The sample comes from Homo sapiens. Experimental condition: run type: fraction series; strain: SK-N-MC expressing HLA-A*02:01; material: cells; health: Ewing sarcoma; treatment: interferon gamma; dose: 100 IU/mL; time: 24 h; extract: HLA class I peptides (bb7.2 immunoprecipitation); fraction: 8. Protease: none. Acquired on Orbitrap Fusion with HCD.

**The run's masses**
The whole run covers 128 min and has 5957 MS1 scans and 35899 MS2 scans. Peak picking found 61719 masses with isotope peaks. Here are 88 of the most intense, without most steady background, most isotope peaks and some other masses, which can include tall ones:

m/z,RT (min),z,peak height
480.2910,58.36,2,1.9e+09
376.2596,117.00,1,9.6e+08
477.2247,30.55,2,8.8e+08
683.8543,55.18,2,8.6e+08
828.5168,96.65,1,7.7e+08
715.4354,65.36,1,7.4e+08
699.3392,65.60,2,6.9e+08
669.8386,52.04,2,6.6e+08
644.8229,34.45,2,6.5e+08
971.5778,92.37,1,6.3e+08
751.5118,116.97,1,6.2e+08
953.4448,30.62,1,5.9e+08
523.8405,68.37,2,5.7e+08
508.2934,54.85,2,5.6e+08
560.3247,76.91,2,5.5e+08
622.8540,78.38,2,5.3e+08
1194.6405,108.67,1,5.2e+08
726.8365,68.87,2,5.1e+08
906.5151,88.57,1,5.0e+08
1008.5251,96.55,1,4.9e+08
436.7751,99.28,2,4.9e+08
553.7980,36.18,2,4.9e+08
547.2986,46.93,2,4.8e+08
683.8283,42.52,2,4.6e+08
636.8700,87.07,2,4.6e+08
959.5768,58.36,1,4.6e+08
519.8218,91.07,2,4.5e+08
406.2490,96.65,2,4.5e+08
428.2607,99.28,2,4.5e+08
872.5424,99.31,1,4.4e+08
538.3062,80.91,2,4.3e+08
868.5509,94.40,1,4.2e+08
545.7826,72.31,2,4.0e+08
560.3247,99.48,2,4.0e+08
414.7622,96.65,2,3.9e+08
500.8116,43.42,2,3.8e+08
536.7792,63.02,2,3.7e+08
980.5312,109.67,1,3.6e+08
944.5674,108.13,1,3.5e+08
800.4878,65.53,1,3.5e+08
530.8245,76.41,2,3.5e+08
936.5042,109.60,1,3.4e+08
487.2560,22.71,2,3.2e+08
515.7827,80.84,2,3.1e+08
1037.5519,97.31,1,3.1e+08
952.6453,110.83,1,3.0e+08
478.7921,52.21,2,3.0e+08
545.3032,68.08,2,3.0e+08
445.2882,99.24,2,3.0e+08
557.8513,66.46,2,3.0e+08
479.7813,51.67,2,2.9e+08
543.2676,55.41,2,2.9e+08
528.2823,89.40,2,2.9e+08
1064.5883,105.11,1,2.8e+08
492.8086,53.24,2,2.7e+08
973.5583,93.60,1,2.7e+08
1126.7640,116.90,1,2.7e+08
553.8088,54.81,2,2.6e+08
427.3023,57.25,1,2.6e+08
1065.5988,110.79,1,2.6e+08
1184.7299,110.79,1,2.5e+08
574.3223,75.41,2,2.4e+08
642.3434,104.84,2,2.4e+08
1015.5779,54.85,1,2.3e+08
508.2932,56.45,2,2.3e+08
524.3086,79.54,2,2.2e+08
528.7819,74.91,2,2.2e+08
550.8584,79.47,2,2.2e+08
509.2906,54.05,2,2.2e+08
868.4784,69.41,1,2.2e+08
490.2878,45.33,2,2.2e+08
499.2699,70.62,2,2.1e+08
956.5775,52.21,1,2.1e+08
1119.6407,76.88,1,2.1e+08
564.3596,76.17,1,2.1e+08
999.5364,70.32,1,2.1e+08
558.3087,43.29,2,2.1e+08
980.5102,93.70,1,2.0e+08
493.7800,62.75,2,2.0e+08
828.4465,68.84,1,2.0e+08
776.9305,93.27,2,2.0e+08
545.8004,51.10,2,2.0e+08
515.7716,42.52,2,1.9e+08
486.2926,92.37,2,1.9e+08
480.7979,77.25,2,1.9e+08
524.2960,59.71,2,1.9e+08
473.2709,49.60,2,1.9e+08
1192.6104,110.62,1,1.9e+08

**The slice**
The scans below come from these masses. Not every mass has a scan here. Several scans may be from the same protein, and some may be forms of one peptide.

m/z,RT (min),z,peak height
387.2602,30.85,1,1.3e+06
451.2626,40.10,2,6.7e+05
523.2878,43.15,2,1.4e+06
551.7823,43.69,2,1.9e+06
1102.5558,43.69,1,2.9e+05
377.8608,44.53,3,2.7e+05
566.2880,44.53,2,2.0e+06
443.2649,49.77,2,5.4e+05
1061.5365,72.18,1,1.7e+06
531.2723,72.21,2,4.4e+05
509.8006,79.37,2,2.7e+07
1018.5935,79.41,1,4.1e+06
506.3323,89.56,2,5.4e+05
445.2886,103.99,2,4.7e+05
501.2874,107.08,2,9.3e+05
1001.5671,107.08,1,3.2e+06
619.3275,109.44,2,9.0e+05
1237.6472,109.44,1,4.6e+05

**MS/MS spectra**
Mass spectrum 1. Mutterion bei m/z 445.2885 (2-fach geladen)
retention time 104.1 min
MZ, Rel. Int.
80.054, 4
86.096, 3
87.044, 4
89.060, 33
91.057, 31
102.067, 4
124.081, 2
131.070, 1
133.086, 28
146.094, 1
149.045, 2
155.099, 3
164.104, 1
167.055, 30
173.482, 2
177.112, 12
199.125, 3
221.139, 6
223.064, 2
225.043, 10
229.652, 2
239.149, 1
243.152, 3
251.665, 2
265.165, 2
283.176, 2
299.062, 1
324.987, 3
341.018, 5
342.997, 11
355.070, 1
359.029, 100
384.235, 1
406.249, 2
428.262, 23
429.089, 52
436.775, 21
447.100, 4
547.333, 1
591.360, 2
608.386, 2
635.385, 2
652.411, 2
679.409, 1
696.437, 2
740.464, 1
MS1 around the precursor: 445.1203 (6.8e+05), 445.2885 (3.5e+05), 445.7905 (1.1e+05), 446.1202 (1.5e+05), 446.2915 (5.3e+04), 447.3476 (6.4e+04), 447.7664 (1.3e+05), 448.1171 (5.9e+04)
Sequences that fit: unidentified

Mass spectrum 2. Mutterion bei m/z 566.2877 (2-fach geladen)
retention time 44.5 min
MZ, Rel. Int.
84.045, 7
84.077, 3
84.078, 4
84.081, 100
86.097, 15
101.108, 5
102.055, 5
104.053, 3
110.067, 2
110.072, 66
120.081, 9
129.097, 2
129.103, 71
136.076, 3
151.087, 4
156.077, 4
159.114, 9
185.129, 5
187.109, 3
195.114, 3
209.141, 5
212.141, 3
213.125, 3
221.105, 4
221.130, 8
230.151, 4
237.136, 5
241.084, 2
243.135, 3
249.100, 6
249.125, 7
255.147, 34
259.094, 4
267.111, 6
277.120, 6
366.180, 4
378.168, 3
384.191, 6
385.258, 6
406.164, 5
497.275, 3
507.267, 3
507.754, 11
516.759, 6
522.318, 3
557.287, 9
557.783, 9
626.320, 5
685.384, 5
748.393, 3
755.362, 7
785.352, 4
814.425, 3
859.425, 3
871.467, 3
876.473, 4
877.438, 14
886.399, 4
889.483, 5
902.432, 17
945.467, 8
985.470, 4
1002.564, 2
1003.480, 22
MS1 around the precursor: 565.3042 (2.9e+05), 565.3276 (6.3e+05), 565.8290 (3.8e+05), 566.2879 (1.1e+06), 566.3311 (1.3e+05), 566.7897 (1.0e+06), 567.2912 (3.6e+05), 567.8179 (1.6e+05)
Sequences that fit:
* KTFEELEHV (confident, 99%)
Peaks accounted for: imm E-H2O (84.045) | imm K-NH3 (84.081) | imm L/I (86.097) | a1+ (101.108) | imm E (102.055) | imm H (110.072) | imm F (120.081) | b2-H2O+ (212.141) | b2-NH3+ (213.125) | int(TF-CO) (221.130) | b2+ (230.151) | y2-H2O+ (237.136) | int(EE-H2O) (241.084) | int(EL) (243.135) | int(EH-H2O) (249.100) | int(TF) (249.125) | y2+ (255.147) | int(EE) (259.094) | int(EH) (267.111) | int(FE) (277.120) | y3-H2O+ (366.180) | int(TFE) (378.168) | y3+ (384.191) | int(FEE) (406.164) | y4+ (497.275) | b8++ (507.754) | p-H2O++ (557.287) | p-NH3++ (557.783) | y5+ (626.320) | b6+ (748.393) | y6+ (755.362) | b7-H2O+ (859.425) | b7+ (877.438) | y7+ (902.432) | y8-H2O+ (985.470) | y8+ (1003.480)

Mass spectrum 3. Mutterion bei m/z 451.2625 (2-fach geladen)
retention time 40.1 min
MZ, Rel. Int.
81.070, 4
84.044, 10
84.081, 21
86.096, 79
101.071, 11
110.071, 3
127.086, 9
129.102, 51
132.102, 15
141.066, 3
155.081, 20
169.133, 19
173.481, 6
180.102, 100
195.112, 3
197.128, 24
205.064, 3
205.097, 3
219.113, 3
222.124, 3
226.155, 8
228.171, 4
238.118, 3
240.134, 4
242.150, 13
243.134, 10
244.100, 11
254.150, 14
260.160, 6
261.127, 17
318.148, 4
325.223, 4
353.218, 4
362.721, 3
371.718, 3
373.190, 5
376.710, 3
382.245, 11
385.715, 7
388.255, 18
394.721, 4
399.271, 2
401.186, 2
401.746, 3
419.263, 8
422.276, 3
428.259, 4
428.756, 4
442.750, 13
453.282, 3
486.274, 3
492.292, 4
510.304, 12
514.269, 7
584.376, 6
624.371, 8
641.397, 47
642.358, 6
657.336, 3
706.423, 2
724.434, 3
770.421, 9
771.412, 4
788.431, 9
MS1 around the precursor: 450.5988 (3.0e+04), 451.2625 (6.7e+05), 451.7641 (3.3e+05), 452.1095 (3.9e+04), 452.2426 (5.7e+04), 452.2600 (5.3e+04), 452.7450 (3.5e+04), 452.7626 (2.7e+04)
Sequences that fit:
* LM[+15.9949]GPVKQL (confident, 99%)
Peaks accounted for: imm Q-NH3 (84.044) | imm K-NH3 (84.081) | imm L/I (86.096) | imm Q (101.071) | y1+ (132.102) | b2-CH4SO+ (197.128) | y2-H2O+ (242.150) | y2-NH3+ (243.134) | b3-CH4SO+ (254.150) | y2+ (260.160) | b2+ (261.127) | b3+ (318.148) | int(PVK) (325.223) | y7-CH4SO++ (362.721) | b7-H2O++ (376.710) | int(GPVK) (382.245) | b7++ (385.715) | y3+ (388.255) | y7++ (394.721) | int(M[+15.9949]GPV) (401.186) | p-CH4SO++ (419.263) | p-NH3++ (442.750) | int(PVKQ) (453.282) | a5+ (486.274) | b5+ (514.269) | y5+ (584.376) | y6-NH3+ (624.371) | y6+ (641.397) | b6+ (642.358) | b7-CH4SO+ (706.423) | y7-CH4SO+ (724.434) | b7+ (770.421) | y7-NH3+ (771.412) | y7+ (788.431)

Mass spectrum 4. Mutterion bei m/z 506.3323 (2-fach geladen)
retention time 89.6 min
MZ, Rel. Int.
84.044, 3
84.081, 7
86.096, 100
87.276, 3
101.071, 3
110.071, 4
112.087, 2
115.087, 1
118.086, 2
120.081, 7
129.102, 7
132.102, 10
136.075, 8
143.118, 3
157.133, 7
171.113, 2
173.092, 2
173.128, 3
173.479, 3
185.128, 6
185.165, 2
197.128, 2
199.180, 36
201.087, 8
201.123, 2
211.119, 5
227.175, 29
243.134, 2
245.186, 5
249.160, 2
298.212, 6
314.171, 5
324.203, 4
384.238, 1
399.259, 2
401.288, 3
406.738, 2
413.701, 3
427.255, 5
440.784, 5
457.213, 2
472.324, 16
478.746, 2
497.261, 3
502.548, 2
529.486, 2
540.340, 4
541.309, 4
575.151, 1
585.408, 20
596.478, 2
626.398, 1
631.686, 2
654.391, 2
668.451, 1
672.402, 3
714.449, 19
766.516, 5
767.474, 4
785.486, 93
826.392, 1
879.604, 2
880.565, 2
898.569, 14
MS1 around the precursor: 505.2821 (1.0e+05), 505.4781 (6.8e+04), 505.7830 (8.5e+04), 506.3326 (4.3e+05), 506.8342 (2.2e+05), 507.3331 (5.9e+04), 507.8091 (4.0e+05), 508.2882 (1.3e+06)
Sequences that fit:
* ILAEIARIL (confident, 99%)
Peaks accounted for: imm E-H2O (84.044) | imm L/I (86.096) | imm R-NH3 (112.087) | y1+ (132.102) | int(LA-CO) (157.133) | int(AE-CO) (173.092) | int(LA) (185.128) | a2+ (199.180) | int(AE) (201.087) | b2+ (227.175) | int(EI) (243.134) | y2+ (245.186) | b3+ (298.212) | int(LAE) (314.171) | b7++ (384.238) | a4+ (399.259) | y3+ (401.288) | b4+ (427.255) | b8++ (440.784) | y4+ (472.324) | b5+ (540.340) | y5+ (585.408) | y6+ (714.449) | b7+ (767.474) | y7+ (785.486) | b8+ (880.565) | y8+ (898.569)

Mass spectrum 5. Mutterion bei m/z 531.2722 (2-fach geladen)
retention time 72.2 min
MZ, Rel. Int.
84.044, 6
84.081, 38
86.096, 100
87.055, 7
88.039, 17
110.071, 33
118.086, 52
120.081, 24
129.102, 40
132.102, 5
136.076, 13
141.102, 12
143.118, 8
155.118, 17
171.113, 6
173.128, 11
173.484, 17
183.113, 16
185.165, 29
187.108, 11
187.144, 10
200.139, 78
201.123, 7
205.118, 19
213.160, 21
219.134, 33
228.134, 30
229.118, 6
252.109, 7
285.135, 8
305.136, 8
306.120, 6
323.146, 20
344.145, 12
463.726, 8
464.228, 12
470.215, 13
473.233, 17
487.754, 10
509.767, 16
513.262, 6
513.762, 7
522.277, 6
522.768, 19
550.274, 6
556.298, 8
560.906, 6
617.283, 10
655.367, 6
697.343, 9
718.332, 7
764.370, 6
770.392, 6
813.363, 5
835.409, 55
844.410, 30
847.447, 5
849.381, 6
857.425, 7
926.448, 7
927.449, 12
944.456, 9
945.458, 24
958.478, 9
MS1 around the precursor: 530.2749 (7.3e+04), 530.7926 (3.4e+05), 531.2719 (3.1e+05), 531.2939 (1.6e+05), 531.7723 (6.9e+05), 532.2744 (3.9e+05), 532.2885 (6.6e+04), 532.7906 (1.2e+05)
Sequences that fit:
* VILDDVDSSV (confident, 99%)
Peaks accounted for: imm L/I (86.096) | imm D (88.039) | y1+ (118.086) | a2+ (185.165) | y2-H2O+ (187.108) | y2+ (205.118) | b2+ (213.160) | int(LDD) (344.145) | b5+ (556.298) | b6+ (655.367) | b7+ (770.392) | y8+ (849.381) | b8+ (857.425) | b9-H2O+ (926.448) | b9+ (944.456)
Likely also present: NIANHFFTV, charge 2, m/z 531.77; its peaks: y2+ (219.134) | b2+ (228.134) | b5+ (550.274) | b6+ (697.343) | y6+ (764.370) | y7+ (835.409) | b7+ (844.410) | b8+ (945.458)

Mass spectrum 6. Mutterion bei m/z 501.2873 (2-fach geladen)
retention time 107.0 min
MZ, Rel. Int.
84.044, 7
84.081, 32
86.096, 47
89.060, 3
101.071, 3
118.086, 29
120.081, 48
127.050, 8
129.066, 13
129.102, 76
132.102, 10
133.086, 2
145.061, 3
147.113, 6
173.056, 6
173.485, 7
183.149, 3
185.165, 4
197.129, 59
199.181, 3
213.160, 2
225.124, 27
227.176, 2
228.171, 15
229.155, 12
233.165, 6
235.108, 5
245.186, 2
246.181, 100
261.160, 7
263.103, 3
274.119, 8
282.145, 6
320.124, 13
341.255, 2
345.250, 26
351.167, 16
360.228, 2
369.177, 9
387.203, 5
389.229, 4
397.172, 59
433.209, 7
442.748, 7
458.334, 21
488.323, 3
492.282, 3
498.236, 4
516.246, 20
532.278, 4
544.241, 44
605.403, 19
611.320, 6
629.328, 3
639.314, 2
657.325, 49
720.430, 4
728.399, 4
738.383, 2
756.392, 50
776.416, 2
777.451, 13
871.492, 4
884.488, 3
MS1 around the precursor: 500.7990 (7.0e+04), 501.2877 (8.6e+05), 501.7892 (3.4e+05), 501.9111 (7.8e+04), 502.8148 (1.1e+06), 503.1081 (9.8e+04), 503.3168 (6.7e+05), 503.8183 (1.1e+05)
Sequences that fit:
* [-17.0265]-QIGDFLVKV (confident, 99%)
Peaks accounted for: a1+ (84.044) | imm K-NH3 (84.081) | imm L/I (86.096) | imm Q (101.071) | y1+ (118.086) | imm F (120.081) | int(GD-CO) (145.061) | int(GD) (173.056) | int(LV-CO) (185.165) | a2+ (197.129) | int(LV) (213.160) | b2+ (225.124) | y2-H2O+ (228.171) | y2-NH3+ (229.155) | int(FL-CO) (233.165) | int(DF-CO) (235.108) | y2+ (246.181) | int(FL) (261.160) | int(DF) (263.103) | b3+ (282.145) | int(GDF) (320.124) | int(LVK) (341.255) | y3+ (345.250) | int(FLV) (360.228) | a4+ (369.177) | y7++ (389.229) | b4+ (397.172) | int(IGDF) (433.209) | b8++ (442.748) | y4+ (458.334) | int(FLVK) (488.323) | p-H2O++ (492.282) | a5+ (516.246) | b5+ (544.241) | y5+ (605.403) | a6+ (629.328) | b6-H2O+ (639.314) | b6+ (657.325) | y6+ (720.430) | a7+ (728.399) | b7-H2O+ (738.383) | b7+ (756.392) | y7+ (777.451) | b8+ (884.488)

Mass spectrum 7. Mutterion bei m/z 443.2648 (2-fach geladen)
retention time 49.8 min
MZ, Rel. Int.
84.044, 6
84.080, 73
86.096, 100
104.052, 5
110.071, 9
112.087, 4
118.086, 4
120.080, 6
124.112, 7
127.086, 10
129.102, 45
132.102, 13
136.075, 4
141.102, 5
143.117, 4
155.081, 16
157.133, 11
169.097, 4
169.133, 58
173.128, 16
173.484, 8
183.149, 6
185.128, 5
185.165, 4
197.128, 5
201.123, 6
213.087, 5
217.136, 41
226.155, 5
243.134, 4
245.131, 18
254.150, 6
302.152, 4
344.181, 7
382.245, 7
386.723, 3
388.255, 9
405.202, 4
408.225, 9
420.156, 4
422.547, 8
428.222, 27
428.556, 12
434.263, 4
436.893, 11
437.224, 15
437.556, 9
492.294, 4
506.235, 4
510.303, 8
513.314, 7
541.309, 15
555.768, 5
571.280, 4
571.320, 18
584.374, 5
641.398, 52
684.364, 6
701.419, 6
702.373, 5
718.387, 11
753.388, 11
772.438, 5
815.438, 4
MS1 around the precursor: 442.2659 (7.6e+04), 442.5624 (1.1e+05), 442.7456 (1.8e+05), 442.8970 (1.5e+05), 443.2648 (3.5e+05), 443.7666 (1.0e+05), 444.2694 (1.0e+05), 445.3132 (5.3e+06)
Compared with scan 3, this peptide measures about 16.00 Da lighter. Shared peaks include that scan's y1+, y3+, y5+ and y6+. Shifted by that mass, divided by the ion's charge: scan 3's b2+ to 245.131, b3+ to 302.152, y7+ to 772.438, y7++ to 386.723.
Sequences that fit:
* LMGPVKQL (confident, 98%)
Peaks accounted for: imm Q-NH3 (84.044) | imm K-NH3 (84.080) | imm L/I (86.096) | imm M (104.052) | y1+ (132.102) | a2+ (217.136) | y2-NH3+ (243.134) | b2+ (245.131) | int(GPV) (254.150) | b3+ (302.152) | int(GPVK) (382.245) | y7++ (386.723) | y3+ (388.255) | p-H2O++ (434.263) | y5+ (584.374) | y6+ (641.398) | y7+ (772.438)

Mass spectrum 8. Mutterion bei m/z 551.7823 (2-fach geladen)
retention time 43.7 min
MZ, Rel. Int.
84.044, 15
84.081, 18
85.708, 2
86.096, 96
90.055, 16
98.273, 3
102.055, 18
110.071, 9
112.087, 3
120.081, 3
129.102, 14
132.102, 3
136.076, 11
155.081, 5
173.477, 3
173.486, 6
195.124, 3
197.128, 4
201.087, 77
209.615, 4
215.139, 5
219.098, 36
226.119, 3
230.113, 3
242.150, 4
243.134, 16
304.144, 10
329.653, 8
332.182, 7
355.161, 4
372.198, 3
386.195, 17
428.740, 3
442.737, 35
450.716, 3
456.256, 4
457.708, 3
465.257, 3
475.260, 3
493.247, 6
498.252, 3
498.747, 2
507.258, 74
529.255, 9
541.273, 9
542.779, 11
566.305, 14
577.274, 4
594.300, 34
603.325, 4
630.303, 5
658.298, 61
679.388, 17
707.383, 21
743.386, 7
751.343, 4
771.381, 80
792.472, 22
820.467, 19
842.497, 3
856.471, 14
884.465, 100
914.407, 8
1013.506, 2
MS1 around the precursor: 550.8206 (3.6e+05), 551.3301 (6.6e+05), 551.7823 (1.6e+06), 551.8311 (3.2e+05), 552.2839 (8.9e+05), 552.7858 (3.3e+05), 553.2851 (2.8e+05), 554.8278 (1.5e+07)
Sequences that fit:
* RM[+15.9949]PQELIEA (confident, 99%)
Peaks accounted for: imm E-H2O (84.044) | imm L/I (86.096) | y1+ (90.055) | imm E (102.055) | imm R-NH3 (112.087) | y2-H2O+ (201.087) | int(EL-CO) (215.139) | y2+ (219.098) | int(PQ) (226.119) | int(EL) (243.134) | b2+ (304.144) | b5++ (329.653) | y3+ (332.182) | int(PQE) (355.161) | b6++ (386.195) | b7++ (442.737) | b4-CH4SO+ (465.257) | b8-H2O++ (498.252) | b8-NH3++ (498.747) | b8++ (507.258) | b4+ (529.255) | p-H2O++ (542.779) | b5-CH4SO+ (594.300) | a5+ (630.303) | b5+ (658.298) | b6-CH4SO+ (707.383) | a6+ (743.386) | b6+ (771.381) | b7-CH4SO+ (820.467) | a7+ (856.471) | b7+ (884.465) | b8+ (1013.506)

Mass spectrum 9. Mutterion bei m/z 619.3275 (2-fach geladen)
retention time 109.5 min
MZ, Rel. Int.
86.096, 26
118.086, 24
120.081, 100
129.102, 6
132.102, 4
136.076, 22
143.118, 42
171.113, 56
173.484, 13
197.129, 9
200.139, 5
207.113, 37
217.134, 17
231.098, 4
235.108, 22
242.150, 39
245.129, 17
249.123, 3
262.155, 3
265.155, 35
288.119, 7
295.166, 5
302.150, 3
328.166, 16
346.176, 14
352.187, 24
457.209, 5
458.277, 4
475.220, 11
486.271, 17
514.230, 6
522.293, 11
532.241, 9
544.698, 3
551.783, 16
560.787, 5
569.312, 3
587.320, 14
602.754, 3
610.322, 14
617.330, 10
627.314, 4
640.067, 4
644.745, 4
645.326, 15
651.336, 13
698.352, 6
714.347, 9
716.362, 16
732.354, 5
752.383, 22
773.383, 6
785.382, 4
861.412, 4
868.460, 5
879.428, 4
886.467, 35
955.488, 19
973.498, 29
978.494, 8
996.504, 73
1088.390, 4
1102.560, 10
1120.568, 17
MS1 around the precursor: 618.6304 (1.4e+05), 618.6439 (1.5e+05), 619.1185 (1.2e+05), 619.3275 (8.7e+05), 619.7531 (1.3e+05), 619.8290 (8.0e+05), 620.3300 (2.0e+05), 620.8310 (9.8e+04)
Sequences that fit:
* GLAPFTEGISFV (confident, 99%)
Peaks accounted for: imm L/I (86.096) | y1+ (118.086) | imm F (120.081) | a2+ (143.118) | b2+ (171.113) | int(SF-CO) (207.113) | int(PF-CO) (217.134) | int(TE) (231.098) | int(SF) (235.108) | b3+ (242.150) | int(PF) (245.129) | int(FT) (249.123) | y2+ (265.155) | int(TEG) (288.119) | int(PFT-H2O) (328.166) | int(PFT) (346.176) | y3+ (352.187) | a5+ (458.277) | int(PFTE) (475.220) | b5+ (486.271) | y5+ (522.293) | int(PFTEG) (532.241) | b6-H2O+ (569.312) | b6+ (587.320) | p-H2O++ (610.322) | int(PFTEGI) (645.326) | y6+ (651.336) | b7-H2O+ (698.352) | b7+ (716.362) | y7+ (752.383) | b8+ (773.383) | b9-H2O+ (868.460) | b9+ (886.467) | b10-H2O+ (955.488) | b10+ (973.498) | y9-H2O+ (978.494) | y9+ (996.504) | b11-H2O+ (1102.560) | b11+ (1120.568)

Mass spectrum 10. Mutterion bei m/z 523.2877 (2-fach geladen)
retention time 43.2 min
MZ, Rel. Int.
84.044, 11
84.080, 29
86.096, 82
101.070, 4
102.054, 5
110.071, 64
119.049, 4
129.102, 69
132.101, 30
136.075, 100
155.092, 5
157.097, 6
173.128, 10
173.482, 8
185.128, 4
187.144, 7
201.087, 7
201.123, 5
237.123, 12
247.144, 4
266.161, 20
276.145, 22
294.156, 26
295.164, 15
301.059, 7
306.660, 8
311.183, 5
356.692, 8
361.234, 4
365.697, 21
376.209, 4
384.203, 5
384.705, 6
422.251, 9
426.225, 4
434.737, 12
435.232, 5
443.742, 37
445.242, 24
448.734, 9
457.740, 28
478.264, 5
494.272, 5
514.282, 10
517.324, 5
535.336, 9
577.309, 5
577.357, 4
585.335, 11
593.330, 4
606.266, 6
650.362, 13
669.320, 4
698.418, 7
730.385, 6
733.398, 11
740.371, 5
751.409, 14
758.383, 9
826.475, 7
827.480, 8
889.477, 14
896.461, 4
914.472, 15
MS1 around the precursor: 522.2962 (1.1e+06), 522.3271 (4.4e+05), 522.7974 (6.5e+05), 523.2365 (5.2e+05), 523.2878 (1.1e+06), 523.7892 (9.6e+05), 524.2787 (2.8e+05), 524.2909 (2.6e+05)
Sequences that fit:
* GVHKIDTYL (confident, 99%)
Peaks accounted for: imm K-NH3 (84.080) | imm L/I (86.096) | imm H (110.071) | a2+ (129.102) | y1+ (132.101) | imm Y (136.075) | b2+ (157.097) | a3+ (266.161) | b3-H2O+ (276.145) | b3+ (294.156) | y2+ (295.164) | b7++ (376.209) | b4+ (422.251) | y7++ (445.242) | b8-H2O++ (448.734) | b8++ (457.740) | int(HKID) (494.272) | p-H2O++ (514.282) | b5-H2O+ (517.324) | b5+ (535.336) | b6+ (650.362) | b7-H2O+ (733.398) | b7+ (751.409) | y7+ (889.477) | b8-H2O+ (896.461) | b8+ (914.472)

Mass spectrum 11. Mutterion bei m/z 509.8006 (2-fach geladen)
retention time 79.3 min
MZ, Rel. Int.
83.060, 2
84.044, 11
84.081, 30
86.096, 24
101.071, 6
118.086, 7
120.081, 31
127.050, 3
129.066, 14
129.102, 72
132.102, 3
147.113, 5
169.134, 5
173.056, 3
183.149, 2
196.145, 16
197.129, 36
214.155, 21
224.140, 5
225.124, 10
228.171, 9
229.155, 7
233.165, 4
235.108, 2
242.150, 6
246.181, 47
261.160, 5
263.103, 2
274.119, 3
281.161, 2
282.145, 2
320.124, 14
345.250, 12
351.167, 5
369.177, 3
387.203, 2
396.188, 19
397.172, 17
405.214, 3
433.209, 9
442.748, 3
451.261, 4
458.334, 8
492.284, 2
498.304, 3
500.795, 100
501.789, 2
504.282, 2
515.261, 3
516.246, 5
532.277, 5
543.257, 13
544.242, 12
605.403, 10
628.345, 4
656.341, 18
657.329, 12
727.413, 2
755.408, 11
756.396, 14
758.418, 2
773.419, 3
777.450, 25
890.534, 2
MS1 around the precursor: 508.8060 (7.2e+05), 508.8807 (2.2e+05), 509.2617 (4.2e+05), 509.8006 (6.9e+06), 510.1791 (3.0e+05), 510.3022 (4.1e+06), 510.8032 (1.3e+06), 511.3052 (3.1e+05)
Compared with scan 6, this peptide measures about 17.03 Da heavier. Recurring here: that scan's y1+, y2+, y3+, y4+, y5+ and y7+. Shifted by that mass, divided by the ion's charge: scan 6's b2+ to 242.150, b7+ to 773.419, b8++ to 451.261.
Sequences that fit:
* QIGDFLVKV (confident, 99%)
Peaks accounted for: imm Q-NH3 (84.044) | imm K-NH3 (84.081) | imm L/I (86.096) | a1+ (101.071) | y1+ (118.086) | imm F (120.081) | int(GD) (173.056) | a2+ (214.155) | b2-H2O+ (224.140) | b2-NH3+ (225.124) | y2-H2O+ (228.171) | y2-NH3+ (229.155) | int(FL-CO) (233.165) | int(DF-CO) (235.108) | b2+ (242.150) | y2+ (246.181) | int(FL) (261.160) | int(DF) (263.103) | b3-H2O+ (281.161) | b3-NH3+ (282.145) | int(GDF) (320.124) | y3+ (345.250) | b4-H2O+ (396.188) | b4-NH3+ (397.172) | int(IGDF) (433.209) | b8-NH3++ (442.748) | b8++ (451.261) | y4+ (458.334) | p-H2O++ (500.795) | b5-H2O+ (543.257) | b5-NH3+ (544.242) | y5+ (605.403) | b6-H2O+ (656.341) | b6-NH3+ (657.329) | b7-H2O+ (755.408) | b7-NH3+ (756.396) | b7+ (773.419) | y7+ (777.450) | y8+ (890.534)

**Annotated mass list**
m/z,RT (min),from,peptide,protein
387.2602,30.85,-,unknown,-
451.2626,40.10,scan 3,LM[+15.9949]GPVKQL,SFT2D2 (or a close relative)
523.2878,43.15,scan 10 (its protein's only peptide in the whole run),GVHKIDTYL,PLA2G12A (rests on one peptide)
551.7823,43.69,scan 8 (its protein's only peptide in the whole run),RM[+15.9949]PQELIEA,ELP4 (rests on one peptide)
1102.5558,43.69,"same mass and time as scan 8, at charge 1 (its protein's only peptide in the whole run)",RM[+15.9949]PQELIEA,ELP4 (rests on one peptide)
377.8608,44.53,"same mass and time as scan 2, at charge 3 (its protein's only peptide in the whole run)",KTFEELEHV,SRBD1 (rests on one peptide)
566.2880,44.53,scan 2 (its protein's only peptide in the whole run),KTFEELEHV,SRBD1 (rests on one peptide)
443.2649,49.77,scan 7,LMGPVKQL,SFT2D2 (or a close relative)
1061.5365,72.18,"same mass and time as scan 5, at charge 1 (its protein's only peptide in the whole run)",VILDDVDSSV,NTMT1 (rests on one peptide)
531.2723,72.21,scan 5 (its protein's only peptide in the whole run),VILDDVDSSV,NTMT1 (rests on one peptide)
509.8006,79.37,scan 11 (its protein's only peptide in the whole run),QIGDFLVKV,HARS1 (rests on one peptide)
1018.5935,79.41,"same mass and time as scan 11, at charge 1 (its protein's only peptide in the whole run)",QIGDFLVKV,HARS1 (rests on one peptide)
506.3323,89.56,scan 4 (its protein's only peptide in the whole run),ILAEIARIL,CIAPIN1 (rests on one peptide)
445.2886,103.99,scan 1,unknown,-
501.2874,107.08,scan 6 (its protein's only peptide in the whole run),[-17.0265]-QIGDFLVKV,HARS1 (rests on one peptide)
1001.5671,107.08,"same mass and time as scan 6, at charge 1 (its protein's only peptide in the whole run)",[-17.0265]-QIGDFLVKV,HARS1 (rests on one peptide)
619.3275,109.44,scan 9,GLAPFTEGISFV,APOL2
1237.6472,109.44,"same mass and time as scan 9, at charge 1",GLAPFTEGISFV,APOL2